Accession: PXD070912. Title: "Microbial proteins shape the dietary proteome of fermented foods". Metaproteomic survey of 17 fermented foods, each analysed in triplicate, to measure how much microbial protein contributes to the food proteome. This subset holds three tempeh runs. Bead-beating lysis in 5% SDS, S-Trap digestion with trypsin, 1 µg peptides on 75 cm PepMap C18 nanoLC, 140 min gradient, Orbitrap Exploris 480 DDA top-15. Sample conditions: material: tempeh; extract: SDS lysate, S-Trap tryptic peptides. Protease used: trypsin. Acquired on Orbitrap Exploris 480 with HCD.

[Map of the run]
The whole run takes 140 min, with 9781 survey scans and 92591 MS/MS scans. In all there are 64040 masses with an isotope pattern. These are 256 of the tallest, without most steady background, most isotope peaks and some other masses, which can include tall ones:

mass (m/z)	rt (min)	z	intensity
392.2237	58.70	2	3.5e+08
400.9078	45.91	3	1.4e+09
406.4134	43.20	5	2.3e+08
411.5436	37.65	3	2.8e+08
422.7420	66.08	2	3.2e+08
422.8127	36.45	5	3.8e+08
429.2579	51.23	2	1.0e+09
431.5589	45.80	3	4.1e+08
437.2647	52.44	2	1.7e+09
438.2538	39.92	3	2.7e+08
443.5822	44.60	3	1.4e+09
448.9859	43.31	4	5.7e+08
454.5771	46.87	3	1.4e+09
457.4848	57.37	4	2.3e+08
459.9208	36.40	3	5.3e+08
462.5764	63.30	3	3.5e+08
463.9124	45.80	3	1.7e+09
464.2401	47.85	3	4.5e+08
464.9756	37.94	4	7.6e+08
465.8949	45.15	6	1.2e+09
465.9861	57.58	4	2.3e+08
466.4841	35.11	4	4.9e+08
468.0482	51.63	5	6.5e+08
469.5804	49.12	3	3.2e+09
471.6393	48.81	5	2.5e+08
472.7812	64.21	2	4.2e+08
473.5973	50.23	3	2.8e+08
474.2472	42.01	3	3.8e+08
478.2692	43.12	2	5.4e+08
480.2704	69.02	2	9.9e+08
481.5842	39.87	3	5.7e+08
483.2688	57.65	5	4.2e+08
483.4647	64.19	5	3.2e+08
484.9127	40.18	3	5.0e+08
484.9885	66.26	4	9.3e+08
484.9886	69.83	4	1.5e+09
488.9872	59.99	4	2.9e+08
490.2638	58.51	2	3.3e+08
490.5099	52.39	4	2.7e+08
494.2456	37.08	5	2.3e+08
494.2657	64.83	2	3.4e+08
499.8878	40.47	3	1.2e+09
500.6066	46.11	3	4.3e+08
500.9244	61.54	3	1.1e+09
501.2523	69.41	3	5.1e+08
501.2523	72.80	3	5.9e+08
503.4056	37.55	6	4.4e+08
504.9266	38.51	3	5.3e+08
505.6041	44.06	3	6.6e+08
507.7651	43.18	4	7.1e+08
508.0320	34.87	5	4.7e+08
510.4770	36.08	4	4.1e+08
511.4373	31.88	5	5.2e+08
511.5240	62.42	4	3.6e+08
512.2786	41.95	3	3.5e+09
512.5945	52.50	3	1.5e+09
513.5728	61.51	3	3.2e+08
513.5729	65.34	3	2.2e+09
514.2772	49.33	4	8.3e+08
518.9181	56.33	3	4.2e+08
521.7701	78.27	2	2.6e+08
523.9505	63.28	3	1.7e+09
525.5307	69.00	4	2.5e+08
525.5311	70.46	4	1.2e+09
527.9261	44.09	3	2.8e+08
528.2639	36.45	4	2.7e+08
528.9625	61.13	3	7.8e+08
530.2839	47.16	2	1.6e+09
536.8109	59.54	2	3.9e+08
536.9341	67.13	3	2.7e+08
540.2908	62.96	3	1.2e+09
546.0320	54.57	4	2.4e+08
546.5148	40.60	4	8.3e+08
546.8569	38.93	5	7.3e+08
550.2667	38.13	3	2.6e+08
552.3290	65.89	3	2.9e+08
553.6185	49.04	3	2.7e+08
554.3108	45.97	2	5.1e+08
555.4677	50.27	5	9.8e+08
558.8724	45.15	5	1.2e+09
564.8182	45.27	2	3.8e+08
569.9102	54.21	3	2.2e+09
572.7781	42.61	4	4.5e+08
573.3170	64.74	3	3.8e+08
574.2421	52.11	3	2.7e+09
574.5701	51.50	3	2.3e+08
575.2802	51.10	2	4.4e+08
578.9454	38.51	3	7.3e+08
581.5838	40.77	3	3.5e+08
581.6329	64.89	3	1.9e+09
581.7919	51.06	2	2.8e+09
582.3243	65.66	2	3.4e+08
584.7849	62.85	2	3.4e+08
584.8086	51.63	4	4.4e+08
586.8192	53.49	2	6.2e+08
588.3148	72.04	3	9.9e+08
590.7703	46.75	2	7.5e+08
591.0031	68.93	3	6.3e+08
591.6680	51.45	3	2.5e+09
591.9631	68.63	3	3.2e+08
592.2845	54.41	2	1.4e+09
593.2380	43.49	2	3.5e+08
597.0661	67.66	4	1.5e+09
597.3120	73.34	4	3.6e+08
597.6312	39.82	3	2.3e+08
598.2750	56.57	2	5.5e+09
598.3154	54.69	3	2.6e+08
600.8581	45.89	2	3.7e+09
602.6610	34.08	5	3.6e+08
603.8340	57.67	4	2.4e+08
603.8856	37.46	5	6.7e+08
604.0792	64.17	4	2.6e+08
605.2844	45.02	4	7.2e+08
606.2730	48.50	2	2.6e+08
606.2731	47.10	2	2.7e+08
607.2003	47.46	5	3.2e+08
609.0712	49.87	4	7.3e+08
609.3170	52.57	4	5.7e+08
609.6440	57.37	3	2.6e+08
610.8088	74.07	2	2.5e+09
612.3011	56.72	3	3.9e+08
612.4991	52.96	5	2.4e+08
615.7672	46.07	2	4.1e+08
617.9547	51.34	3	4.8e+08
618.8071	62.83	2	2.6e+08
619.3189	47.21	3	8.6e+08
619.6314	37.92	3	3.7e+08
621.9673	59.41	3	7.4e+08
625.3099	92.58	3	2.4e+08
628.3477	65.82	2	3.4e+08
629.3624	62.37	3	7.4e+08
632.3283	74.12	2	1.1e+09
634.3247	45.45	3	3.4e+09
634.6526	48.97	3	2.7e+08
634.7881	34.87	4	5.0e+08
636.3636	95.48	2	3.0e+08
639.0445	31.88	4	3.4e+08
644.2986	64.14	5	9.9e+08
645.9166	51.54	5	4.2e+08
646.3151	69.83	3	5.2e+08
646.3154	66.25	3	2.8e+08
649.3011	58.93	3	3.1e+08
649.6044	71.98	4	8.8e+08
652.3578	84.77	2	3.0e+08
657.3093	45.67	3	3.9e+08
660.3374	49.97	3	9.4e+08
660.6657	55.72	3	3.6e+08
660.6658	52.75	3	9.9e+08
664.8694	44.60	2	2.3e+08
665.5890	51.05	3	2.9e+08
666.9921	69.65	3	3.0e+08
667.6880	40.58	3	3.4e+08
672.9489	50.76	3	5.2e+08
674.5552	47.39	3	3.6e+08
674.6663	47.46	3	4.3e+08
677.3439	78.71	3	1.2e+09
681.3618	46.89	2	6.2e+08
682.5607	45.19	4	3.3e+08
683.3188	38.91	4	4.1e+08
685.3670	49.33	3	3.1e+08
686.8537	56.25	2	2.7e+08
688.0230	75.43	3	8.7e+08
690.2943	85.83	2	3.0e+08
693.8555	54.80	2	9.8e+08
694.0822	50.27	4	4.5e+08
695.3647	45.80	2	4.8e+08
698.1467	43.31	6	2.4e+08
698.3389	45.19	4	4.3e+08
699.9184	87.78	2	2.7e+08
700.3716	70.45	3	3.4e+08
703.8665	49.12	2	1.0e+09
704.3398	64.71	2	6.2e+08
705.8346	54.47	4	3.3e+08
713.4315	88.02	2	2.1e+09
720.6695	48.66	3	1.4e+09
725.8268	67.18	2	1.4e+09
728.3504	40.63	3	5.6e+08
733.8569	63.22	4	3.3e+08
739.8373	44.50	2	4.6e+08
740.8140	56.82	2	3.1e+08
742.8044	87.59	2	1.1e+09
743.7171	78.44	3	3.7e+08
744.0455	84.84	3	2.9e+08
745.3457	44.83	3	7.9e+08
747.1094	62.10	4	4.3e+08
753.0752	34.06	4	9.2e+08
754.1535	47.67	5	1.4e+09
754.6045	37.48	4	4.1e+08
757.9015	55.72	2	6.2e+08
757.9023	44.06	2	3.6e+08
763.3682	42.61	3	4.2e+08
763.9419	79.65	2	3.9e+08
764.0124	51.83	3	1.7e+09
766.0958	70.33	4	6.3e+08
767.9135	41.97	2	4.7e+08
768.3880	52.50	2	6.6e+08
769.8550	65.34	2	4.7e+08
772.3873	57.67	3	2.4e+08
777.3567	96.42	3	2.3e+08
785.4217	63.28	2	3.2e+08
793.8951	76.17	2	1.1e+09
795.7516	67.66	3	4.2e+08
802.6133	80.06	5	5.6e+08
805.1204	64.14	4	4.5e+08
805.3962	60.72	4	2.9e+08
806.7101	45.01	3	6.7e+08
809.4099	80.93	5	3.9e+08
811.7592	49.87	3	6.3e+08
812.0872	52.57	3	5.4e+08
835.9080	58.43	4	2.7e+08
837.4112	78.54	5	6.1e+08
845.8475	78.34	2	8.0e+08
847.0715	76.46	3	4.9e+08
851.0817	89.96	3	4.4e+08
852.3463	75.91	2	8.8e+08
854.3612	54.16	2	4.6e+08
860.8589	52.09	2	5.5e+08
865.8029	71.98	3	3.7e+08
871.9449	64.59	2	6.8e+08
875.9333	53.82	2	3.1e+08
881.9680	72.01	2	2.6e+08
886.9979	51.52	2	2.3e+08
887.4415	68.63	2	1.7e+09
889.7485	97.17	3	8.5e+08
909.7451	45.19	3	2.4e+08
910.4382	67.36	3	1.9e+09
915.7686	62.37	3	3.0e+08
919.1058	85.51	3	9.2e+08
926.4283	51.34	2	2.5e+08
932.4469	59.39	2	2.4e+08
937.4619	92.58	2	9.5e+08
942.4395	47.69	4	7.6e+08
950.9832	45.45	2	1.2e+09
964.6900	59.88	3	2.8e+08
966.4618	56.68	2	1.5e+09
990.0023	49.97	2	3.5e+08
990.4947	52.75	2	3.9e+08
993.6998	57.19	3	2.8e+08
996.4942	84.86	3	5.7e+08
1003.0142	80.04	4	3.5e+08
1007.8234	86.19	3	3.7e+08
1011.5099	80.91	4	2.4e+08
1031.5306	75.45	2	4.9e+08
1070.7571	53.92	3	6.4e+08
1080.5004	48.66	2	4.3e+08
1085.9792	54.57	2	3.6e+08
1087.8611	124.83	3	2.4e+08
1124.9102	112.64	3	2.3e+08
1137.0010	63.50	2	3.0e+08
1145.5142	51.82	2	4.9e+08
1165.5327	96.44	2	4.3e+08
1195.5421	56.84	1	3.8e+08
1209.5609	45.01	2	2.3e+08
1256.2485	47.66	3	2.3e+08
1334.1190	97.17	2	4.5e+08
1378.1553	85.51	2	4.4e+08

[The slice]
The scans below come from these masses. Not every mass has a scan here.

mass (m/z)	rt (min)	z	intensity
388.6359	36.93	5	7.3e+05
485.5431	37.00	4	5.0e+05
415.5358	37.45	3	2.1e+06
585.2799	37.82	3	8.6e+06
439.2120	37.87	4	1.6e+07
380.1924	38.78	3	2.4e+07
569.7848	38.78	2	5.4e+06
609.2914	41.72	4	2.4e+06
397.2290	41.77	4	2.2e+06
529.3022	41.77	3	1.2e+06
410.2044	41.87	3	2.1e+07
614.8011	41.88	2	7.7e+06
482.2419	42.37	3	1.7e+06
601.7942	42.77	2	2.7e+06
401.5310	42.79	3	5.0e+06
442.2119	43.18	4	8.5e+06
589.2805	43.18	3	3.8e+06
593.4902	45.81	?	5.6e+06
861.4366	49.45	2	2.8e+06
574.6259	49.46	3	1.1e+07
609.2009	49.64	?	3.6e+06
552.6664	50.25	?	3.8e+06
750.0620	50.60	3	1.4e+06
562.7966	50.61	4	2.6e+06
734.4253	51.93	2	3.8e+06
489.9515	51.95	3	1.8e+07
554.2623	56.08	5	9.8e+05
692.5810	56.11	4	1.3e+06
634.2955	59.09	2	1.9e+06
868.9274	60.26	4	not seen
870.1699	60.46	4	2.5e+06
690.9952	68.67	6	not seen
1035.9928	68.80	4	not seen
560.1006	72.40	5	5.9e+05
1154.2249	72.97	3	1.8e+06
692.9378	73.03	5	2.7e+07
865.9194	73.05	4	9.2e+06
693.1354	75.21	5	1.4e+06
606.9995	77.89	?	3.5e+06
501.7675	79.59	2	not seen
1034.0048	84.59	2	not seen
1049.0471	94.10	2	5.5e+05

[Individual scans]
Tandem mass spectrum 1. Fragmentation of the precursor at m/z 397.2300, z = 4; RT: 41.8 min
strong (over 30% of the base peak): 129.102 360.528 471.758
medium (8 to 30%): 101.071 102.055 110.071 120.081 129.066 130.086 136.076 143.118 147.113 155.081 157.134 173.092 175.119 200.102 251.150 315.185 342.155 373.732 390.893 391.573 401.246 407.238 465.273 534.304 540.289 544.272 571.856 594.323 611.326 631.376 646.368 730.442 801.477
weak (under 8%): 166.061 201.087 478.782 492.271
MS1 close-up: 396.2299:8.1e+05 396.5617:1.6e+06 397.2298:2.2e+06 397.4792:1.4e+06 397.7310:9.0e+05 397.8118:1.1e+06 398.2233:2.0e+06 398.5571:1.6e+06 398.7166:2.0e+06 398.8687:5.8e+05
Matched peaks: 147.11: y1 +K, 631.38: y5, 730.44: y6 +V, 801.48: y7 +A, 401.25: y7²⁺, 465.27: y9²⁺ +GA, 544.27: b5, 129.10: y1-H2O, 130.09: y1-NH3, 101.07: Imm-Q, 102.06: Imm-E
Possible identities:
1. ASKQEIGAAVDQLKK - strong, 90%

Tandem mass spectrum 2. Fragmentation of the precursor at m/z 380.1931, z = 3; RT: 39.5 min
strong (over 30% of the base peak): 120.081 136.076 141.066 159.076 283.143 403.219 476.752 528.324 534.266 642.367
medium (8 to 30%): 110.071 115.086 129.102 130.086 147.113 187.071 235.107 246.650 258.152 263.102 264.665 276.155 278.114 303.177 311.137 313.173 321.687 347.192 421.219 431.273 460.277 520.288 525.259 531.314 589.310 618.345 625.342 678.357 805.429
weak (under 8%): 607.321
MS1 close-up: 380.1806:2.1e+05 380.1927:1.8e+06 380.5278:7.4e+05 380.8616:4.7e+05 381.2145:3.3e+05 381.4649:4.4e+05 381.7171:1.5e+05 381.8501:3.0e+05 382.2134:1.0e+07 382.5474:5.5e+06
Matched peaks: 303.18: y3 +AGR, 431.27: y4 +K, 528.32: y5 +P, 264.67: y5²⁺, 642.37: y6 +N, 321.69: y6²⁺, 805.43: y7 +Y, 403.22: y7²⁺, 476.75: y8²⁺ +F, 534.27: y9²⁺ +D, 187.07: b2 +AD, 625.34: y6-NH3, 313.17: y6-NH3²⁺, 525.26: y9-H2O²⁺, 159.08: a2, 235.11: internal-DF-CO, 263.10: internal-DF, 278.11: internal-YN, 283.14: internal-FY-CO, 311.14: internal-FY, 120.08: Imm-F, 136.08: Imm-Y
Possible identities:
1. ADFYNPKAGR - very strong, 99%

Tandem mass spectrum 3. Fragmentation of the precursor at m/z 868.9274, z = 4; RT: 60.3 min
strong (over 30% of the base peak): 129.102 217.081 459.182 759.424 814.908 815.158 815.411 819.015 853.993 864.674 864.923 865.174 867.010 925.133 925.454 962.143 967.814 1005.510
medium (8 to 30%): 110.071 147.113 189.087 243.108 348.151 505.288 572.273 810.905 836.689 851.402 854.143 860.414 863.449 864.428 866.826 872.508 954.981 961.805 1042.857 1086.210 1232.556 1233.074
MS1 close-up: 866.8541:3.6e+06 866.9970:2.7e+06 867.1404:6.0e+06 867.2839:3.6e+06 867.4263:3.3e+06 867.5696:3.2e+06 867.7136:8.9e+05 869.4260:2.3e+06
Matched peaks: 147.11: y1 +K, 759.42: y7, 872.51: y8 +I, 505.29: y9²⁺ +H, 925.13: y27³⁺, 967.81: y28³⁺ +Q, 1086.21: y31³⁺ +NQI, 814.91: y31⁴⁺, 217.08: b2 +SE, 459.18: b4 +NQ, 572.27: b5 +I, 1232.56: b24²⁺, 129.10: y1-H2O, 189.09: a2, 864.43: parent-H2O⁴⁺, 864.67: parent-NH3⁴⁺, 243.11: internal-NQ, 110.07: Imm-H, 815.16: y31⁴⁺ iso1, 815.41: y31⁴⁺ iso2, 864.92: parent-NH3⁴⁺ iso1, 865.17: parent-NH3⁴⁺ iso2
Possible identities:
1. SENQIQDN[+0.9840]GQKGYGGAKDTIGSVDHITTPLAEK - weak, 55%
2. SENQIQDNGQKGYGGAKDTIGSVDHITTPLAEK via the M+1 peak - very weak, 10%
3. something unlisted - very weak, 35%
The extra dalton could be deamidation or an isotope peak.

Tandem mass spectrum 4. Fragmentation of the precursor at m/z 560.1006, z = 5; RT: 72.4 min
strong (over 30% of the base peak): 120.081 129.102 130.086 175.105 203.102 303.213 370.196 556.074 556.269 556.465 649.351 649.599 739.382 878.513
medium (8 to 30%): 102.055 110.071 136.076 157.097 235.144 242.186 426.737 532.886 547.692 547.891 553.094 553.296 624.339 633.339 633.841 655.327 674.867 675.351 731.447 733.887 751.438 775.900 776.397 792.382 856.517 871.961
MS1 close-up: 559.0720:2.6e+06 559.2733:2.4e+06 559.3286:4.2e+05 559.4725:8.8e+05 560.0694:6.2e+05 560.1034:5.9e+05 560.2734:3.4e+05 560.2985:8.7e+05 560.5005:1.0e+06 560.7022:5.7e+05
Matched peaks: 303.21: y2 +KR, 739.38: y6, 370.20: y6²⁺, 426.74: y7²⁺ +I, 655.33: y12²⁺, 775.90: y15²⁺ +GAL, 203.10: b2 +TT, 175.11: a2, 110.07: Imm-H, 120.08: Imm-F, 776.40: y15²⁺ iso1
Possible identities:
1. TTTGNRVFGALKGALDGGLDIPHSDKR - weak, 60%
2. something unlisted - weak, 40%

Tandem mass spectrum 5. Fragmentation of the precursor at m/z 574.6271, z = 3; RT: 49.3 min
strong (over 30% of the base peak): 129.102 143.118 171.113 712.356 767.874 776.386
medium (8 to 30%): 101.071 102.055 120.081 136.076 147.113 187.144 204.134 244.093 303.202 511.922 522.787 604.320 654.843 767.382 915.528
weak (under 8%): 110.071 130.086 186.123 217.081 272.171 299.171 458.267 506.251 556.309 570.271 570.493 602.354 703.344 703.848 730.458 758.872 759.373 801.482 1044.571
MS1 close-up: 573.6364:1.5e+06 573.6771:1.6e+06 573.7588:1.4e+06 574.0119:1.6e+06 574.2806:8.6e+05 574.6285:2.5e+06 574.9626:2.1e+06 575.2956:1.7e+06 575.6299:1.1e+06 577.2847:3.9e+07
Matched peaks: 147.11: y1 +K, 204.13: y2 +G, 303.20: y3 +V, 602.35: y6 +EAV, 801.48: y8 +AK, 915.53: y9 +N, 458.27: y9²⁺, 1044.57: y10 +E, 522.79: y10²⁺, 604.32: y11²⁺ +Y, 654.84: y12²⁺ +T, 712.36: y13²⁺ +D, 776.39: y14²⁺ +Q, 171.11: b2 +AV, 299.17: b3 +Q, 129.10: y1-H2O, 130.09: y1-NH3, 186.12: y2-H2O, 703.34: y13-H2O²⁺, 703.85: y13-NH3²⁺, 767.38: y14-H2O²⁺, 767.87: y14-NH3²⁺, 143.12: a2, 217.08: internal-DT, 244.09: internal-QD, 101.07: Imm-Q, 102.06: Imm-E, 136.08: Imm-Y
Possible identities:
1. AVQDTYENAKEAVVGK - very strong, 99%

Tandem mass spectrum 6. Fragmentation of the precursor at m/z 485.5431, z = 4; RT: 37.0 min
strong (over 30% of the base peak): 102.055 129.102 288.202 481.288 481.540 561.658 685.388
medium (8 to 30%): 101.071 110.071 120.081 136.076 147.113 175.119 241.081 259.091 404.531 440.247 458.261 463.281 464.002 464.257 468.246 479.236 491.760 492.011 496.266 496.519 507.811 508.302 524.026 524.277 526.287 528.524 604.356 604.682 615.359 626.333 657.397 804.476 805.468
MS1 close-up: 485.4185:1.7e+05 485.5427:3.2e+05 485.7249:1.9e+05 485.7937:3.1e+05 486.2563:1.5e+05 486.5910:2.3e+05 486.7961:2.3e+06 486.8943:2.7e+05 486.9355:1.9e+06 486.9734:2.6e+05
Matched peaks: 147.11: y1 +K, 657.40: y5, 804.48: y6 +F, 507.81: y8²⁺ +PL, 615.36: y10²⁺ +TN, 561.66: y14³⁺, 604.36: y15³⁺ +K, 129.10: b2²⁺ +KK, 463.28: b8²⁺, 481.29: parent-NH3⁴⁺, 458.26: internal-EKVT, 102.06: Imm-E, 120.08: Imm-F, 481.54: parent-NH3⁴⁺ iso1
Possible identities:
1. KKPEKVTNPLFEKRPK - strong, 90%

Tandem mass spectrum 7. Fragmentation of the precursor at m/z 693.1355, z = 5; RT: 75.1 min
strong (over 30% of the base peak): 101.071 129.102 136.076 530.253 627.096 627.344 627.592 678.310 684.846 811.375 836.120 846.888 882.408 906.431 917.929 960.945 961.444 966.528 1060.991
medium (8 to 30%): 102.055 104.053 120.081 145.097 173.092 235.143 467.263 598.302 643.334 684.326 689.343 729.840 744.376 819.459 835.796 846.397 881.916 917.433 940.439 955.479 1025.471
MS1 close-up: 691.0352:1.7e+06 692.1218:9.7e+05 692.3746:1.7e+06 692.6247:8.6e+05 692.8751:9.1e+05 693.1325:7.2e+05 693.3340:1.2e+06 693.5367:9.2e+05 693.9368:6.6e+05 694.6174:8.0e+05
Matched peaks: 729.84: y12²⁺, 811.38: y13²⁺ +Y, 846.89: y14²⁺ +A, 882.41: y15²⁺ +A, 917.93: y16²⁺ +A, 961.44: y17²⁺ +S, 1025.47: y18²⁺ +Q, 1060.99: y19²⁺ +A, 940.44: y27³⁺, 173.09: b2 +AT, 530.25: b6, 643.33: b7 +I, 744.38: b8 +T, 955.48: b11 +PGG, 129.10: y1-H2O, 145.10: a2, 467.26: internal-PGGLAA, 101.07: Imm-Q, 104.05: Imm-M, 136.08: Imm-Y
Possible identities:
1. ATGSNVITPGGLAAMAQSAAAYN[+0.9840]ADC[+57.0215]KHDQDKVK - weak, 55%
2. ATGSNVITPGGLAAMAQSAAAYNADC[+57.0215]KHDQ[+0.9840]DKVK - very weak, 20%
3. something unlisted - very weak, 25%
Positional isomers that this scan does not fully resolve.

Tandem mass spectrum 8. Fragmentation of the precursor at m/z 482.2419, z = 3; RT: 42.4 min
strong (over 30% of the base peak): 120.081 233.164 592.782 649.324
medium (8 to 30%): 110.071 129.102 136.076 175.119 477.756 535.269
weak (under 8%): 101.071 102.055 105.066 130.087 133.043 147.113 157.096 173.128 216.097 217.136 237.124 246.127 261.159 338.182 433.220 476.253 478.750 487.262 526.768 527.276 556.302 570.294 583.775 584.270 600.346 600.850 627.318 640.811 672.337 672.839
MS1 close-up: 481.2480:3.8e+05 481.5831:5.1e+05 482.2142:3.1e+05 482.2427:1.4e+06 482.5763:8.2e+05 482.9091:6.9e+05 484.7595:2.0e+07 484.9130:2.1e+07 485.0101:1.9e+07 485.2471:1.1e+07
Matched peaks: 175.12: y1 +R, 556.30: y4 +HIM, 477.76: y7²⁺ +QNR, 535.27: y8²⁺ +D, 592.78: y9²⁺ +D, 649.32: y10²⁺ +L, 433.22: y10³⁺, 261.16: b2 +FL, 583.78: y9-H2O²⁺, 584.27: y9-NH3²⁺, 640.81: y10-NH3²⁺, 233.16: a2, 101.07: Imm-Q, 110.07: Imm-H, 120.08: Imm-F
Possible identities:
1. FLDDQNRHIMR - very strong, 99%

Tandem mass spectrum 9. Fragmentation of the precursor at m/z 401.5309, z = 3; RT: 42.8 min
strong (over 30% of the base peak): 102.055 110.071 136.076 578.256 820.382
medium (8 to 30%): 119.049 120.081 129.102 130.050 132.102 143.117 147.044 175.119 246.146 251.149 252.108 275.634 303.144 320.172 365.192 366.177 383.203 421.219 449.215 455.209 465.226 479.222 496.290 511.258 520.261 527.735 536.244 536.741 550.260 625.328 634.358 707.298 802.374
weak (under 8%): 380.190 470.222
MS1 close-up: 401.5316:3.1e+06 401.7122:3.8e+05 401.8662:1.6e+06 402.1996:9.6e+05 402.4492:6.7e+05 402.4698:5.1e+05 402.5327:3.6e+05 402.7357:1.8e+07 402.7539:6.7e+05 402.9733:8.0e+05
Matched peaks: 132.10: y1 +L, 246.15: y2 +N, 383.20: y3 +H, 496.29: y4 +L, 625.33: y5 +E, 520.26: y8²⁺ +REE, 320.17: b2 +YR, 449.22: b3 +E, 578.26: b4 +E, 707.30: b5 +E, 820.38: b6 +L, 479.22: b7²⁺ +H, 536.24: b8²⁺ +N, 365.19: y3-H2O, 366.18: y3-NH3, 511.26: y8-H2O²⁺, 303.14: b2-NH3, 802.37: b6-H2O, 470.22: b7-H2O²⁺, 527.74: b8-NH3²⁺, 421.22: a3, 550.26: a4, 251.15: internal-LH, 252.11: internal-HN, 380.19: internal-ELH, 102.06: Imm-E, 110.07: Imm-H, 136.08: Imm-Y
Possible identities:
1. YREEELHNL - very strong, 99%

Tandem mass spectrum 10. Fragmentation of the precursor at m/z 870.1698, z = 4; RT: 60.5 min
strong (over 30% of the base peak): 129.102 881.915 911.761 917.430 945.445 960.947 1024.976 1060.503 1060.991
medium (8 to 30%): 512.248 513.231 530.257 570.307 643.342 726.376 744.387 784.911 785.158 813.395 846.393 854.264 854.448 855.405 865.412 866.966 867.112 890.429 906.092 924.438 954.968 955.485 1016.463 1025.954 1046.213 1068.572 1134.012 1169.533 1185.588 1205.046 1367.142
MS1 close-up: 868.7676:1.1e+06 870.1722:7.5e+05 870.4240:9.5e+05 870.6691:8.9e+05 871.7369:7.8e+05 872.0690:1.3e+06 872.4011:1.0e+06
Matched peaks: 846.39: y14²⁺, 881.92: y15²⁺ +A, 917.43: y16²⁺ +A, 960.95: y17²⁺ +S, 1024.98: y18²⁺ +Q, 1060.50: y19²⁺ +A, 1134.01: y20²⁺ +M[+15.9949], 1169.53: y21²⁺ +A, 1205.05: y22²⁺ +A, 1367.14: y26²⁺, 911.76: y26³⁺, 945.45: y27³⁺ +T, 530.26: b6, 643.34: b7 +I, 744.39: b8 +T, 955.49: b11 +PGG, 1068.57: b12 +L, 129.10: y1-H2O, 1016.46: y18-NH3²⁺, 512.25: b6-H2O, 513.23: b6-NH3, 726.38: b8-H2O, 865.41: parent-H2O⁴⁺
Possible identities:
1. ATGSNVITPGGLAAM[+15.9949]AQSAAAYNADC[+57.0215]KHDQDKVK via the M+1 peak - strong, 90%

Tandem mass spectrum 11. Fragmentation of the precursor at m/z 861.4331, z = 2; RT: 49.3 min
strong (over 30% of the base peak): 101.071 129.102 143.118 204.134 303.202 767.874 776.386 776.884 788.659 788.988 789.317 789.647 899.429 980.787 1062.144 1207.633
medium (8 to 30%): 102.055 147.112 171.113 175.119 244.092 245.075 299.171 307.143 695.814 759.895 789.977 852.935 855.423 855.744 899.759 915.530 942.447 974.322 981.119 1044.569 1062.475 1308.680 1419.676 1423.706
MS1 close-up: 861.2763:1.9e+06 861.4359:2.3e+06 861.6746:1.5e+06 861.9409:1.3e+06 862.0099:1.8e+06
Same neutral mass as scan 5, at another charge and at about the same time. Shared peaks include scan 5's b2, b3, y1, y2, y3, y9, y10 and y14²⁺.
Matched peaks: 147.11: y1 +K, 204.13: y2 +G, 303.20: y3 +V, 915.53: y9, 1044.57: y10 +E, 1207.63: y11 +Y, 1308.68: y12 +T, 1423.71: y13 +D, 776.39: y14²⁺ +Q, 171.11: b2 +AV, 299.17: b3 +Q, 1419.68: b13, 129.10: y1-H2O, 767.87: y14-NH3²⁺, 143.12: a2, 101.07: Imm-Q, 102.06: Imm-E, 776.88: y14²⁺ iso1
Possible identities:
1. AVQDTYENAKEAVVGK - strong, 90%

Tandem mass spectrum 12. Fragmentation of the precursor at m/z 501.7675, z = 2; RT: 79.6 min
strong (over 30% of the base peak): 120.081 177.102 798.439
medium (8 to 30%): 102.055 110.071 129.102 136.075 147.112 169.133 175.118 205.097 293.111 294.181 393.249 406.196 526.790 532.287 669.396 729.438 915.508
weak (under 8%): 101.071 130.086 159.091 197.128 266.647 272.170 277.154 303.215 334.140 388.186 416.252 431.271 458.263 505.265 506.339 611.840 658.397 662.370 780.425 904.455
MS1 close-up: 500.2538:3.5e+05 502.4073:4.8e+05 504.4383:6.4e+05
Matched peaks: 147.11: y1 +K, 294.18: y2 +F, 393.25: y3 +V, 669.40: y5 +YI, 798.44: y6 +E, 205.10: b2 +GF, 334.14: b3 +E, 129.10: y1-H2O, 130.09: y1-NH3, 277.15: y2-NH3, 780.43: y6-H2O, 177.10: a2, 293.11: internal-EY, 388.19: internal-EYI-H2O, 406.20: internal-EYI, 505.27: internal-EYIV, 102.06: Imm-E, 120.08: Imm-F, 136.08: Imm-Y
Possible identities:
1. GFEYIVFK - very strong, 99%

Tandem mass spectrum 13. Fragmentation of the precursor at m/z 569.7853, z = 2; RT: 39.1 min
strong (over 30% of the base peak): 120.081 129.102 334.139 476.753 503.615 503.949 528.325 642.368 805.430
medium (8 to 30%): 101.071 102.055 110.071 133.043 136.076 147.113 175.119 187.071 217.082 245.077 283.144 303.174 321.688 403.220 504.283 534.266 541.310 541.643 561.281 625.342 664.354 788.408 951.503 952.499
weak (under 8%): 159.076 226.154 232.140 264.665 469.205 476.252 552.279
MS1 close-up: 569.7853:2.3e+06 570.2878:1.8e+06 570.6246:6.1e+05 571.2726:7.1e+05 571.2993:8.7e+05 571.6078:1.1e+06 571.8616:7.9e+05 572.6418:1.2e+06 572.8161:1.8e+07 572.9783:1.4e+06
Same neutral mass as scan 2, at another charge and at about the same time. The peaks in common include scan 2's y5, y5²⁺, y6, y6²⁺, y7, y7²⁺, y8²⁺ and y9²⁺.
Matched peaks: 175.12: y1 +R, 232.14: y2 +G, 303.17: y3 +A, 528.33: y5 +PK, 264.67: y5²⁺, 642.37: y6 +N, 321.69: y6²⁺, 805.43: y7 +Y, 403.22: y7²⁺, 952.50: y8 +F, 476.75: y8²⁺, 534.27: y9²⁺ +D, 187.07: b2 +AD, 334.14: b3 +F, 625.34: y6-NH3, 788.41: y7-NH3, 159.08: a2, 226.15: internal-PK, 120.08: Imm-F, 136.08: Imm-Y
Possible identities:
1. ADFYNPKAGR - very strong, 99%

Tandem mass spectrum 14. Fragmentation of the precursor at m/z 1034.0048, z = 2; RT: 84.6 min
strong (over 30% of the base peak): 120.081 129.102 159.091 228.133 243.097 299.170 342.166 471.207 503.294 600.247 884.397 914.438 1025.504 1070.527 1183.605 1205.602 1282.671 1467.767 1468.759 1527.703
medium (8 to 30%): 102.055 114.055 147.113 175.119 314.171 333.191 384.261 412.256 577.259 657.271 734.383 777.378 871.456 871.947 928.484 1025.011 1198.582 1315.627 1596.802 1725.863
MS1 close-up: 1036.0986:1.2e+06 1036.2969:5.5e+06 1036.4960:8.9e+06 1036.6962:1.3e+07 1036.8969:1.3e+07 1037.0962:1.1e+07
Matched peaks: 147.11: y1 +K, 333.19: y2 +W, 577.26: y4 +DE, 777.38: y6 +TV, 914.44: y7 +H, 1070.53: y9 +GV, 1183.61: y10 +I, 1282.67: y11 +V, 1467.77: y13 +GQ, 734.38: y13²⁺, 1596.80: y14 +E, 1725.86: y15 +E, 114.06: b1 +[+42.0106]-A, 243.10: b2 +E, 342.17: b3 +V, 471.21: b4 +E, 600.25: b5 +E, 657.27: b6 +G, 884.40: b8 +QV, 129.10: y1-H2O, 314.17: a3, 1025.01: parent-H2O²⁺, 1025.50: parent-NH3²⁺, 228.13: internal-QV, 102.06: Imm-E, 159.09: Imm-W, 1468.76: y13 iso1
Possible identities:
1. [+42.0106]-AEVEEGQVIGVHTVDEWK - very strong, 99%

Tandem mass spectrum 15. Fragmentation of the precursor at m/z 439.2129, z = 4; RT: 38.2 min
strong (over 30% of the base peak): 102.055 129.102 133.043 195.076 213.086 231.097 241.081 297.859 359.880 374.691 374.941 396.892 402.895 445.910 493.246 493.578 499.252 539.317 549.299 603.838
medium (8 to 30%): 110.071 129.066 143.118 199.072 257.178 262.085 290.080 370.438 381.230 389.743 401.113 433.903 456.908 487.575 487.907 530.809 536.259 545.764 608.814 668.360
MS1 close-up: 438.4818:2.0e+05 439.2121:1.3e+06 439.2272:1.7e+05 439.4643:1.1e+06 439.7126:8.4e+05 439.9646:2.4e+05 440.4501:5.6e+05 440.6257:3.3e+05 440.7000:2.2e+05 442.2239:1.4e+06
Matched peaks: 389.74: y6²⁺, 297.86: y7³⁺ +I, 539.32: y9²⁺ +GE, 359.88: y9³⁺, 603.84: y10²⁺ +E, 402.90: y10³⁺, 668.36: y11²⁺ +E, 445.91: y11³⁺, 499.25: y12³⁺ +C[+57.0215], 374.69: y12⁴⁺, 381.23: y6-NH3²⁺, 530.81: y9-NH3²⁺, 241.08: b2-H2O, 401.11: b3-H2O, 102.06: a1, 231.10: a2, 262.09: internal-EC[+57.0215]-CO, 290.08: internal-EC[+57.0215], 133.04: Imm-C(cam), 374.94: y12⁴⁺ iso1
Possible identities:
1. EEC[+57.0215]EEGEIPRPRPR - strong, 90%

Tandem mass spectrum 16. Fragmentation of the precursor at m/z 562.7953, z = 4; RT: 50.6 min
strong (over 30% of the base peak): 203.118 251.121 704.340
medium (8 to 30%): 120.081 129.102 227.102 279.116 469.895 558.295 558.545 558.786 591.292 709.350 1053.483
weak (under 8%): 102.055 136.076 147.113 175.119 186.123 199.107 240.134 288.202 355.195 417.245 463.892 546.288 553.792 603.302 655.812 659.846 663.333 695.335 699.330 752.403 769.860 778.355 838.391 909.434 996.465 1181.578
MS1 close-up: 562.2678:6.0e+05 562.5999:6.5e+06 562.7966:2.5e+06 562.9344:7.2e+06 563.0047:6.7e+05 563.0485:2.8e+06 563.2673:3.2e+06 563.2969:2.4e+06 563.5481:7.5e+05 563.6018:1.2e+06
Matched peaks: 147.11: y1 +K, 663.33: y7, 778.36: y8 +D, 603.30: y12²⁺, 659.85: y13²⁺ +L, 752.40: y15²⁺ +GK, 129.10: y1-H2O, 102.06: a1, 558.30: parent-H2O⁴⁺, 558.55: parent-NH3⁴⁺
Possible identities:
1. EGKDTTLGKLGELKDTASDAAK - strong, 90%
Probable co-eluting peptide: FMPEKGSAEYEELR, charge 3, m/z 562.60; its peaks: 175.12: y1, 279.12: b2, 288.20: y2, 417.25: y3, 546.29: y4, 709.35: y5, 838.39: y6, 909.43: y7, 996.47: y8, 1053.48: y9, 1181.58: y10

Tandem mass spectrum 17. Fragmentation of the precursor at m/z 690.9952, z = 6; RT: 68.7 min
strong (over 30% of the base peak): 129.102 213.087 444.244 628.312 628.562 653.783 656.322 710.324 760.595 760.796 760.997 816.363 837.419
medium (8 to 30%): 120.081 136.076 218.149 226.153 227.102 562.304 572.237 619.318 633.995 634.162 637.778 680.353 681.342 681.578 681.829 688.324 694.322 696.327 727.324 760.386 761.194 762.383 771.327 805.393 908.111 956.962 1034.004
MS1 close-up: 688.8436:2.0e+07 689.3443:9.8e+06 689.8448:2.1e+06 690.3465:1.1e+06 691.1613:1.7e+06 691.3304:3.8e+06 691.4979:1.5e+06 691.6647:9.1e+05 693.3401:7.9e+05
Matched peaks: 218.15: y2 +AK, 444.24: y4 +PE, 656.32: y6 +PD, 562.30: y10²⁺, 956.96: y17²⁺, 837.42: y22³⁺, 908.11: y24³⁺ +PD, 226.15: b2 +KP, 771.33: b6, 653.78: b10²⁺, 710.32: b11²⁺ +I, 816.36: b13²⁺ +PD, 129.10: y1-H2O, 227.10: b4-NH3²⁺, 213.09: internal-PD, 136.08: Imm-Y
Possible identities:
1. KPEDWDDKEYIPDPEDKKPEGYDDIPKELPDPEAK - strong, 90%

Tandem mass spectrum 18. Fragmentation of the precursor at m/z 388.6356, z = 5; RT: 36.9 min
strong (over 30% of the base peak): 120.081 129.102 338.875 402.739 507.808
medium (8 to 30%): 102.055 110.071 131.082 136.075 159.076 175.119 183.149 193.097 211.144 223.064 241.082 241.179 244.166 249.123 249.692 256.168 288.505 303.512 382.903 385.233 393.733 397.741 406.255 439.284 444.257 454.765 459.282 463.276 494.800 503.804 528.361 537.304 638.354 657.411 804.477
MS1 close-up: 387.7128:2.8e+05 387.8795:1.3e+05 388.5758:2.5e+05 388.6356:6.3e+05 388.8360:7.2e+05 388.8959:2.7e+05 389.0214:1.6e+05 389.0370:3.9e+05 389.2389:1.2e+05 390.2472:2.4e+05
The same neutral mass as scan 6, in a different charge state and at about the same time. Shared peaks include that scan's b2²⁺, b8²⁺, y6 and y8²⁺.
Matched peaks: 244.17: y2 +PK, 528.36: y4 +KR, 804.48: y6 +FE, 402.74: y6²⁺, 459.28: y7²⁺ +L, 507.81: y8²⁺ +P, 338.88: y8³⁺, 129.10: b2²⁺ +KK, 406.26: b7²⁺, 463.28: b8²⁺ +N, 256.17: y4-NH3²⁺, 393.73: y6-H2O²⁺, 397.74: b7-NH3²⁺, 454.77: b8-NH3²⁺, 385.23: parent-NH3⁵⁺, 183.15: internal-PL-CO, 211.14: internal-PL, 102.06: Imm-E, 120.08: Imm-F
Possible identities:
1. KKPEKVTNPLFEKRPK - very strong, 99%

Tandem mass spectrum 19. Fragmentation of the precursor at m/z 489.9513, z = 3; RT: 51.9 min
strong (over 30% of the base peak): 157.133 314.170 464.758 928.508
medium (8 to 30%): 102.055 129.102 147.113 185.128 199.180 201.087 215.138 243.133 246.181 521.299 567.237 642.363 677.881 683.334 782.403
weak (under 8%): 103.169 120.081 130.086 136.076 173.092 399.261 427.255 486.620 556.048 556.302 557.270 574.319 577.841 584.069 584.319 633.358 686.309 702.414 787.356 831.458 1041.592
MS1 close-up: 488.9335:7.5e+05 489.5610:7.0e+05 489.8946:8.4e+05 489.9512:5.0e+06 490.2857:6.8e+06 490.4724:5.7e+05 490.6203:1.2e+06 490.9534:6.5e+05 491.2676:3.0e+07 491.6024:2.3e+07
Matched peaks: 928.51: y7, 464.76: y7²⁺, 1041.59: y8 +I, 521.30: y8²⁺, 577.84: y9²⁺ +I, 642.36: y10²⁺ +E, 677.88: y11²⁺ +A, 185.13: b2 +LA, 314.17: b3 +E, 427.26: b4 +I, 633.36: y10-H2O²⁺, 157.13: a2, 399.26: a4, 173.09: internal-AE-CO, 201.09: internal-AE, 215.14: internal-EI-CO, 243.13: internal-EI, 102.06: Imm-E
Possible identities:
1. LAEIINRIC[+57.0215]LPR - strong, 90%

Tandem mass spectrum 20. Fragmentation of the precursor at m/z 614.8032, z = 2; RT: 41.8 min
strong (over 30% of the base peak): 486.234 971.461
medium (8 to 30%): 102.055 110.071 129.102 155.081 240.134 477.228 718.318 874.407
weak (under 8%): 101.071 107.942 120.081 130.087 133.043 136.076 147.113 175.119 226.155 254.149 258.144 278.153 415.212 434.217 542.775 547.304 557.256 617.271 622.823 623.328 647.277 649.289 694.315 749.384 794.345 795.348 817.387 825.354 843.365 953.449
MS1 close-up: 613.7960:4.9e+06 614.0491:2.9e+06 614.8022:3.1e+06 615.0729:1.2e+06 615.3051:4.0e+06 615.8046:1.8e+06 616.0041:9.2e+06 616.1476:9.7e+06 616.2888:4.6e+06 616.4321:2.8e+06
Matched peaks: 147.11: y1 +K, 278.15: y2 +M, 415.21: y3 +H, 617.27: y5 +SD, 718.32: y6 +T, 817.39: y7 +V, 874.41: y8 +G, 971.46: y9 +P, 486.23: y9²⁺, 542.78: y10²⁺ +I, 258.14: b3 +GSI, 129.10: y1-H2O, 130.09: y1-NH3, 953.45: y9-H2O, 477.23: y9-H2O²⁺, 240.13: b3-H2O, 155.08: internal-PG, 254.15: internal-PGV, 557.26: internal-PGVTSD, 110.07: Imm-H
Possible identities:
1. GSIPGVTSDHMK - very strong, 99%

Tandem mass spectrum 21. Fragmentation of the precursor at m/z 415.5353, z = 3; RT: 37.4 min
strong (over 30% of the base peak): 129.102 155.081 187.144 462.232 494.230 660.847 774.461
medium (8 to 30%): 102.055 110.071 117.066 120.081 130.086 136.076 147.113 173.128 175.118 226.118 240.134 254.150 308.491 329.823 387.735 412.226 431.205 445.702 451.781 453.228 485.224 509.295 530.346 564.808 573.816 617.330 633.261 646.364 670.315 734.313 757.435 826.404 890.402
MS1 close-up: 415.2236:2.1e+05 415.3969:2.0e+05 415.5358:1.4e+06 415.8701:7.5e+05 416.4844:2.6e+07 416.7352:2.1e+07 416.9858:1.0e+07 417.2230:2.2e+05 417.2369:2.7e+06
Against scan 20, the neutral mass is about 15.99 Da heavier. Shared peaks include that scan's y1. Moved by the same mass, divided by the ion's charge: scan 20's y3 to 431.21, y5 to 633.26, y6 to 734.31, y8 to 890.40, y9²⁺ to 494.23.
Matched peaks: 147.11: y1 +K, 431.21: y3 +HM[+15.9949], 633.26: y5 +SD, 734.31: y6 +T, 890.40: y8 +GV, 445.70: y8²⁺, 494.23: y9²⁺ +P, 329.82: y9³⁺, 129.10: y1-H2O, 130.09: y1-NH3, 670.32: y6-CH4SO, 826.40: y8-CH4SO, 462.23: y9-CH4SO²⁺, 485.22: y9-H2O²⁺, 240.13: b3-H2O, 117.07: a2, 254.15: internal-PGV, 110.07: Imm-H
Possible identities:
1. GSIPGVTSDHM[+15.9949]K - very strong, 99%

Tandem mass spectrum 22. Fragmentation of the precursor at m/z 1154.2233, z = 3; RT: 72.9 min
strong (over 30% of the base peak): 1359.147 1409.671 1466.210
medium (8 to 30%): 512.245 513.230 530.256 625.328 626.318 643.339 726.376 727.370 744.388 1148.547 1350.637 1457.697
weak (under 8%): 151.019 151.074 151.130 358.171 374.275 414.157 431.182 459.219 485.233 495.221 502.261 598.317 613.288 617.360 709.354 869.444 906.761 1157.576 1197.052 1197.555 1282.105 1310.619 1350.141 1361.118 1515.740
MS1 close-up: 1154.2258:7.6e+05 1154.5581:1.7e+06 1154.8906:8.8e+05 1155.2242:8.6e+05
Matched peaks: 374.28: y3 +KVK, 617.36: y5 +QD, 869.44: y7 +HD, 1157.58: y9 +C[+57.0215]K, 1457.70: y12 +NAD, 1197.05: y22²⁺, 1282.11: y24²⁺ +GL, 1310.62: y25²⁺ +G, 1359.15: y26²⁺ +P, 1409.67: y27²⁺ +T, 1466.21: y28²⁺ +I, 1515.74: y29²⁺ +V, 431.18: b5, 530.26: b6 +V, 643.34: b7 +I, 744.39: b8 +T, 1350.14: y26-H2O²⁺, 1350.64: y26-NH3²⁺, 414.16: b5-NH3, 512.25: b6-H2O, 513.23: b6-NH3, 625.33: b7-H2O, 626.32: b7-NH3, 726.38: b8-H2O, 727.37: b8-NH3, 502.26: a6, 1148.55: parent-NH3³⁺, 358.17: internal-GSNV, 1197.56: y22²⁺ iso1
Possible identities:
1. ATGSNVITPGGLAAMAQSAAAYNADC[+57.0215]KHDQDKVK - strong, 90%

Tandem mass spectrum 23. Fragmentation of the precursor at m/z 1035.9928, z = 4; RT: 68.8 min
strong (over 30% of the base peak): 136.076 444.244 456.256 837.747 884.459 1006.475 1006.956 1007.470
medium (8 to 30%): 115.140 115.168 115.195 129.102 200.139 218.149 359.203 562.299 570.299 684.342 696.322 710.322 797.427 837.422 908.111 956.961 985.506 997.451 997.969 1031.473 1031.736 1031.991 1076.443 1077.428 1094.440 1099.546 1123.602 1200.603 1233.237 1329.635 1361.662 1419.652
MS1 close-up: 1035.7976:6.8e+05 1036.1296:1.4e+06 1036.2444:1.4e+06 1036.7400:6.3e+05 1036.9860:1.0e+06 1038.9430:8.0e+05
Same neutral mass as scan 17, at another charge and at about the same time. Shared peaks include scan 17's b11²⁺, y2, y4, y10²⁺, y17²⁺, y22³⁺ and y24³⁺.
Matched peaks: 218.15: y2 +AK, 444.24: y4 +PE, 1123.60: y10, 562.30: y10²⁺, 956.96: y17²⁺, 837.42: y22³⁺, 1361.66: y24²⁺ +PD, 908.11: y24³⁺, 1419.65: b11, 710.32: b11²⁺, 1233.24: b31³⁺, 129.10: y1-H2O, 200.14: y2-H2O, 1031.47: parent-H2O⁴⁺, 1031.74: parent-NH3⁴⁺, 136.08: Imm-Y, 1031.99: parent-NH3⁴⁺ iso1
Possible identities:
1. KPEDWDDKEYIPDPEDKKPEGYDDIPKELPDPEAK - weak, 60%
2. something unlisted - weak, 40%
Probable co-eluting peptide: GSYSYGTSYGAPYGTTYETNTSINNPPSR, charge 3, m/z 1035.79; its peaks: 359.20: y3, 456.26: y4, 570.30: y5, 684.34: y6, 797.43: y7, 884.46: y8, 985.51: y9, 1094.44: b11, 1099.55: y10, 1200.60: y11, 1329.64: y12

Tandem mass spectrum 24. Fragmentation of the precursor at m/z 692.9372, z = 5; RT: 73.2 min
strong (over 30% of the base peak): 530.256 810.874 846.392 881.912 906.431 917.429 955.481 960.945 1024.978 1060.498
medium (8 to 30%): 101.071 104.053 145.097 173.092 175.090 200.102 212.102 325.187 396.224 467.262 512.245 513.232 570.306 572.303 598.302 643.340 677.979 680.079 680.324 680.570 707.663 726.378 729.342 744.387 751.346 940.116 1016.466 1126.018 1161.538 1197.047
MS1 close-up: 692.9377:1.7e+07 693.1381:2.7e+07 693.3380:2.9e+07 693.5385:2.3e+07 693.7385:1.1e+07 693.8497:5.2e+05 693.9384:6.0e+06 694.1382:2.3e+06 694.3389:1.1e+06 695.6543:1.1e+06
Same neutral mass as scan 22, at another charge and at about the same time. The peaks in common include that scan's b6, b7, b8 and y22²⁺.
Matched peaks: 729.34: y12²⁺, 810.87: y13²⁺ +Y, 846.39: y14²⁺ +A, 881.91: y15²⁺ +A, 917.43: y16²⁺ +A, 960.95: y17²⁺ +S, 1024.98: y18²⁺ +Q, 1060.50: y19²⁺ +A, 1126.02: y20²⁺ +M, 1161.54: y21²⁺ +A, 1197.05: y22²⁺ +A, 906.43: y26³⁺, 940.12: y27³⁺ +T, 173.09: b2 +AT, 530.26: b6, 643.34: b7 +I, 744.39: b8 +T, 955.48: b11 +PGG, 1016.47: y18-NH3²⁺, 212.10: b3-H2O, 512.25: b6-H2O, 513.23: b6-NH3, 726.38: b8-H2O, 145.10: a2, 200.10: internal-AQ, 325.19: internal-PGGL, 396.22: internal-PGGLA, 467.26: internal-PGGLAA, 101.07: Imm-Q, 104.05: Imm-M
Possible identities:
1. ATGSNVITPGGLAAMAQSAAAYNADC[+57.0215]KHDQDKVK - strong, 90%

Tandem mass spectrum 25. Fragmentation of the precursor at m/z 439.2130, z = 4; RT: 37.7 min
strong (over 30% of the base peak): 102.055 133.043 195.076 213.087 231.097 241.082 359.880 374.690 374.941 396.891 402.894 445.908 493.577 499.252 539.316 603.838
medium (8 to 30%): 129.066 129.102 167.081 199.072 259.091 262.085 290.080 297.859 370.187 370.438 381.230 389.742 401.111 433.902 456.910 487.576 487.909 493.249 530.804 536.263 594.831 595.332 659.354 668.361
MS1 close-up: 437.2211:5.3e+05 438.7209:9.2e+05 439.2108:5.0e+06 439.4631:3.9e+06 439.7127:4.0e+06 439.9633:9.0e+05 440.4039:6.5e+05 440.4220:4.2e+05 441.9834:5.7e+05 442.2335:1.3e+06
The same precursor as scan 15 and at about the same time. The peaks in common include that scan's y9²⁺, y9³⁺, y10²⁺, y10³⁺, y11²⁺, y11³⁺, y12³⁺ and y12⁴⁺.
Matched peaks: 389.74: y6²⁺, 297.86: y7³⁺ +I, 539.32: y9²⁺ +GE, 359.88: y9³⁺, 603.84: y10²⁺ +E, 402.89: y10³⁺, 668.36: y11²⁺ +E, 445.91: y11³⁺, 499.25: y12³⁺ +C[+57.0215], 374.69: y12⁴⁺, 259.09: b2 +EE, 381.23: y6-NH3²⁺, 530.80: y9-NH3²⁺, 594.83: y10-H2O²⁺, 659.35: y11-H2O²⁺, 241.08: b2-H2O, 401.11: b3-H2O, 102.06: a1, 231.10: a2, 262.09: internal-EC[+57.0215]-CO, 290.08: internal-EC[+57.0215], 133.04: Imm-C(cam), 374.94: y12⁴⁺ iso1, 595.33: y10-H2O²⁺ iso1
Possible identities:
1. EEC[+57.0215]EEGEIPRPRPR - strong, 90%

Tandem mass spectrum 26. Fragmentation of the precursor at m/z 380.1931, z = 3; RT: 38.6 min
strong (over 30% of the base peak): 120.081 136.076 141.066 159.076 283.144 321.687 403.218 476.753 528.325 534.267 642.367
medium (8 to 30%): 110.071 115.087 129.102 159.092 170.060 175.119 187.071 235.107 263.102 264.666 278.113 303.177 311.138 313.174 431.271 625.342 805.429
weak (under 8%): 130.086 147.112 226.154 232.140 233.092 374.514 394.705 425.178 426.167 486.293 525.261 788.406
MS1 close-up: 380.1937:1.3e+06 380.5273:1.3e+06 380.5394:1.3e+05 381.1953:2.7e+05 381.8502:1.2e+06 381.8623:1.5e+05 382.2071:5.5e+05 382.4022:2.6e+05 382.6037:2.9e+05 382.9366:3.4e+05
Same precursor as scan 2. Recurring here: that scan's y5, y5²⁺, y6, y6²⁺, y7, y7²⁺, y8²⁺ and y9²⁺.
Matched peaks: 175.12: y1 +R, 232.14: y2 +G, 303.18: y3 +A, 431.27: y4 +K, 528.33: y5 +P, 264.67: y5²⁺, 642.37: y6 +N, 321.69: y6²⁺, 805.43: y7 +Y, 403.22: y7²⁺, 476.75: y8²⁺ +F, 534.27: y9²⁺ +D, 187.07: b2 +AD, 625.34: y6-NH3, 313.17: y6-NH3²⁺, 788.41: y7-NH3, 394.71: y7-NH3²⁺, 525.26: y9-H2O²⁺, 159.08: a2, 374.51: parent-NH3³⁺, 226.15: internal-PK, 235.11: internal-DF-CO, 263.10: internal-DF, 278.11: internal-YN, 283.14: internal-FY-CO, 311.14: internal-FY, 425.18: internal-FYN, 426.17: internal-DFY, 120.08: Imm-F, 136.08: Imm-Y
Possible identities:
1. ADFYNPKAGR - very strong, 99%

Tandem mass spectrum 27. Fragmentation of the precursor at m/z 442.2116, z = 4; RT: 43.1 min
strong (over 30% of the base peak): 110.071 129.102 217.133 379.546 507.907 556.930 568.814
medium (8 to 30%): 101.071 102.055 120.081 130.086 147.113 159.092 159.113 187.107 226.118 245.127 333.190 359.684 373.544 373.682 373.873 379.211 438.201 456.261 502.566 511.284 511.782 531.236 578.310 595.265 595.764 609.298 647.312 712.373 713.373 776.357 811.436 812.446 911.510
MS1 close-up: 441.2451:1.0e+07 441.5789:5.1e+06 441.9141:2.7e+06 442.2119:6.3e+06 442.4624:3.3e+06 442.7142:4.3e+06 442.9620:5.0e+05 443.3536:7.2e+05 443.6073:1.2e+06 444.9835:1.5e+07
Matched peaks: 147.11: y1 +K, 333.19: y2 +W, 647.31: y5 +GEQ, 776.36: y6 +E, 507.91: y12³⁺, 556.93: y13³⁺ +F, 245.13: b2 +PF, 129.10: y1-H2O, 130.09: y1-NH3, 578.31: b5-NH3, 217.13: a2, 609.30: internal-PRPEE, 101.07: Imm-Q, 102.06: Imm-E, 110.07: Imm-H, 120.08: Imm-F, 159.09: Imm-W
Possible identities:
1. PFPRPEEHEGEQWK - strong, 90%

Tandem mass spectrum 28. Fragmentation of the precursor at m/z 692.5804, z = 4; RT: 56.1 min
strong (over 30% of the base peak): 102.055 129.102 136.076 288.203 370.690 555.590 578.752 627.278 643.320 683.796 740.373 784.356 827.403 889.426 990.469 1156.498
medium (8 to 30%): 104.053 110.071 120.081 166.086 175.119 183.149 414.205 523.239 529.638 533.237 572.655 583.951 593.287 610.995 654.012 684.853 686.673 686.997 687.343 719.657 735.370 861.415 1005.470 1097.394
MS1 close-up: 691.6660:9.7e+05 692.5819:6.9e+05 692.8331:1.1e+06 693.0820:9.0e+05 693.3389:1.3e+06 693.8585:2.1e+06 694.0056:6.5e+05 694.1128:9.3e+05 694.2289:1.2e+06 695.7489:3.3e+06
Matched peaks: 175.12: y1 +R, 643.32: y5, 740.37: y6 +P, 370.69: y6²⁺, 827.40: y7 +S, 414.21: y7²⁺, 990.47: y8 +Y, 784.36: b14²⁺, 523.24: b14³⁺, 555.59: b15³⁺ +P, 889.43: b16²⁺ +I, 593.29: b16³⁺, 1005.47: b18-H2O²⁺, 102.06: Imm-E, 110.07: Imm-H, 120.08: Imm-F, 136.08: Imm-Y
Possible identities:
1. VYHSHDGLAPHSHEPIYSPGYFTR - strong, 90%

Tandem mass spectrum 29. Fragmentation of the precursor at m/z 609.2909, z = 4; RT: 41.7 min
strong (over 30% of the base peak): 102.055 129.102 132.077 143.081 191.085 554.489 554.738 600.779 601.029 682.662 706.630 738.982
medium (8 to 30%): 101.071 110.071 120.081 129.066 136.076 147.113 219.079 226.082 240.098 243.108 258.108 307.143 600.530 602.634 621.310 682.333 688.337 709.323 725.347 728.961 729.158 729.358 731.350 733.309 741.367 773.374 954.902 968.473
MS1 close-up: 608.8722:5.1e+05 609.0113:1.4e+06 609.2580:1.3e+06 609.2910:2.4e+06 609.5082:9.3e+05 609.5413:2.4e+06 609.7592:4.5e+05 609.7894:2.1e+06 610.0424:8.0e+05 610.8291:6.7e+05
Matched peaks: 147.11: y1 +K, 741.37: y7, 709.32: y12²⁺, 773.37: y13²⁺ +K, 602.63: y15³⁺ +FL, 688.34: y17³⁺ +QE, 731.35: y18³⁺ +E, 243.11: b2 +NQ, 129.10: y1-H2O, 226.08: b2-NH3, 101.07: Imm-Q, 102.06: Imm-E, 110.07: Imm-H, 120.08: Imm-F, 136.08: Imm-Y
Possible identities:
1. NQEQEFLKYQQEQGGHQSQK - strong, 90%

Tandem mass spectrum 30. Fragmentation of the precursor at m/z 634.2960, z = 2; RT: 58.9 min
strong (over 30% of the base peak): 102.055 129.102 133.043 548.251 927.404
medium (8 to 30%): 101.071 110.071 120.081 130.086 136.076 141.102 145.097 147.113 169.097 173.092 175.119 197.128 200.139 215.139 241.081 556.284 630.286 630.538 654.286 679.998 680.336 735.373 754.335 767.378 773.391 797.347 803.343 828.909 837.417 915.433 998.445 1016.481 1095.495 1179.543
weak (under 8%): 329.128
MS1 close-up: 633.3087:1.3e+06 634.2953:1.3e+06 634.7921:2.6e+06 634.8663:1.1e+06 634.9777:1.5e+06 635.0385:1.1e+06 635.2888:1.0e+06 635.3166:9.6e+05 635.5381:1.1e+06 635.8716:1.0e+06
Matched peaks: 147.11: y1 +K, 654.29: y5, 767.38: y6 +L, 927.40: y7 +C[+57.0215], 998.45: y8 +A, 1095.50: y9 +P, 548.25: y9²⁺, 173.09: b2 +TA, 129.10: y1-H2O, 130.09: y1-NH3, 145.10: a2, 329.13: internal-PAC[+57.0215], 102.06: Imm-E, 120.08: Imm-F, 133.04: Imm-C(cam)
Possible identities:
1. TAPAC[+57.0215]LC[+57.0215]EAFK - very strong, 99%
Probable co-eluting peptide: ELC[+57.0215]GTC[+57.0215]YTDMITHGNK, charge 3, m/z 633.94; its peaks: 556.28: y5, 915.43: y8, 1016.48: y9, 1179.54: y10

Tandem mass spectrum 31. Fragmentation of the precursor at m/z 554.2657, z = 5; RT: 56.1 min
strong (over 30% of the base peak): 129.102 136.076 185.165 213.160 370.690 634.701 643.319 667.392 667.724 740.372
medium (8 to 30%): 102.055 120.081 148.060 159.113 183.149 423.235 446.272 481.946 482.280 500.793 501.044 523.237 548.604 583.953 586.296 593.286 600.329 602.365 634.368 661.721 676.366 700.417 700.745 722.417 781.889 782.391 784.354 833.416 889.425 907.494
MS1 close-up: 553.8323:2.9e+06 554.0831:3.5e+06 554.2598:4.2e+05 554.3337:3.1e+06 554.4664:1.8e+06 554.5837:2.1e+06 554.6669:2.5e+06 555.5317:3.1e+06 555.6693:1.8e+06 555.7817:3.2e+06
The same neutral mass as scan 28, in a different charge state and at about the same time. Recurring here: that scan's b14²⁺, b14³⁺, b16²⁺, b16³⁺, y5, y6 and y6²⁺.
Matched peaks: 423.24: y3 +FTR, 586.30: y4 +Y, 643.32: y5 +G, 740.37: y6 +P, 370.69: y6²⁺, 784.35: b14²⁺, 523.24: b14³⁺, 889.43: b16²⁺ +PI, 593.29: b16³⁺, 102.06: Imm-E, 120.08: Imm-F, 136.08: Imm-Y
Possible identities:
1. VYHSHDGLAPHSHEPIYSPGYFTR - strong, 90%

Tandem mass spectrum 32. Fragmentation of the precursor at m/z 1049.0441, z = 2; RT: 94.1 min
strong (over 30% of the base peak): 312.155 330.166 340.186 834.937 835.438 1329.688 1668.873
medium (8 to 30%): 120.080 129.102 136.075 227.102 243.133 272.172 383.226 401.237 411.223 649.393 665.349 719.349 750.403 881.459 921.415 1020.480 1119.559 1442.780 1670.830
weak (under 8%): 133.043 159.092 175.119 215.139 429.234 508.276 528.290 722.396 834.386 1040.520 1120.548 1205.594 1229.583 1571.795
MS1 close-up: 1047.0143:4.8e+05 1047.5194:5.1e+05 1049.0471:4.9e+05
Matched peaks: 719.35: y7, 834.39: y8 +D, 921.42: y9 +S, 1020.48: y10 +V, 1119.56: y11 +V, 1329.69: y13 +PL, 665.35: y13²⁺, 1442.78: y14 +L, 1571.80: y15 +E, 1668.87: y16 +P, 834.94: y16²⁺, 243.13: b2 +IE, 330.17: b3 +S, 429.23: b4 +V, 129.10: y1-H2O, 312.16: b3-H2O, 411.22: b4-H2O, 508.28: b5-H2O, 750.40: b7-H2O, 215.14: a2, 401.24: a4, 1040.52: parent-NH3²⁺, 227.10: internal-PE, 340.19: internal-PEL, 649.39: internal-PELPLV, 835.44: y16²⁺ iso1
Possible identities:
1. IESVPELPLVVSDSAEGVEK - strong, 90%

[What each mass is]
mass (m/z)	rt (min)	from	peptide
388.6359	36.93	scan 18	KKPEKVTNPLFEKRPK
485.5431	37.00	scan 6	KKPEKVTNPLFEKRPK
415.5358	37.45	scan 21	GSIPGVTSDHM[+15.9949]K
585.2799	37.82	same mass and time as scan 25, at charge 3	EEC[+57.0215]EEGEIPRPRPR
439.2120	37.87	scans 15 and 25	EEC[+57.0215]EEGEIPRPRPR
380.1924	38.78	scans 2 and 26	ADFYNPKAGR
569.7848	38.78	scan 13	ADFYNPKAGR
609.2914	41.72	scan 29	NQEQEFLKYQQEQGGHQSQK
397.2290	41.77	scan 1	ASKQEIGAAVDQLKK
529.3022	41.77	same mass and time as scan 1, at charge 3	ASKQEIGAAVDQLKK
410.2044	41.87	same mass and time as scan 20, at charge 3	GSIPGVTSDHMK
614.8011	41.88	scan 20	GSIPGVTSDHMK
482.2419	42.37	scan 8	FLDDQNRHIMR
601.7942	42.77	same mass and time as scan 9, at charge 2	YREEELHNL
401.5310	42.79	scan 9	YREEELHNL
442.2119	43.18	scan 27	PFPRPEEHEGEQWK
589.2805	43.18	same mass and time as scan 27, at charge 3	PFPRPEEHEGEQWK
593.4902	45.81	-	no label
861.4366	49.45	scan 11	AVQDTYENAKEAVVGK
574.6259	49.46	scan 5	AVQDTYENAKEAVVGK
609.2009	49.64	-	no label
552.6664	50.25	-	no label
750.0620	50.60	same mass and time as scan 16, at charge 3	EGKDTTLGKLGELKDTASDAAK
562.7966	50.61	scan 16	EGKDTTLGKLGELKDTASDAAK
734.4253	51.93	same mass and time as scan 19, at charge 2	LAEIINRIC[+57.0215]LPR
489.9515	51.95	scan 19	LAEIINRIC[+57.0215]LPR
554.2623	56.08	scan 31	VYHSHDGLAPHSHEPIYSPGYFTR
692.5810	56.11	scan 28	VYHSHDGLAPHSHEPIYSPGYFTR
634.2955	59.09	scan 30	TAPAC[+57.0215]LC[+57.0215]EAFK
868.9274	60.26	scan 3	SENQIQDN[+0.9840]GQKGYGGAKDTIGSVDHITTPLAEK (uncertain)
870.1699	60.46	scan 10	ATGSNVITPGGLAAM[+15.9949]AQSAAAYNADC[+57.0215]KHDQDKVK via the M+1 peak
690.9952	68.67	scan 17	KPEDWDDKEYIPDPEDKKPEGYDDIPKELPDPEAK
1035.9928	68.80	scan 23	KPEDWDDKEYIPDPEDKKPEGYDDIPKELPDPEAK (uncertain)
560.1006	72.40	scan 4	TTTGNRVFGALKGALDGGLDIPHSDKR (uncertain)
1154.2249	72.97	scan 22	ATGSNVITPGGLAAMAQSAAAYNADC[+57.0215]KHDQDKVK
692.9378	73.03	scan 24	ATGSNVITPGGLAAMAQSAAAYNADC[+57.0215]KHDQDKVK
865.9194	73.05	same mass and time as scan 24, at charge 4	ATGSNVITPGGLAAMAQSAAAYNADC[+57.0215]KHDQDKVK
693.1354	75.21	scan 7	ATGSNVITPGGLAAMAQSAAAYN[+0.9840]ADC[+57.0215]KHDQDKVK (uncertain)
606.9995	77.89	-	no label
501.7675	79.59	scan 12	GFEYIVFK
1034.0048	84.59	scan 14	[+42.0106]-AEVEEGQVIGVHTVDEWK
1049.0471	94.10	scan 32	IESVPELPLVVSDSAEGVEK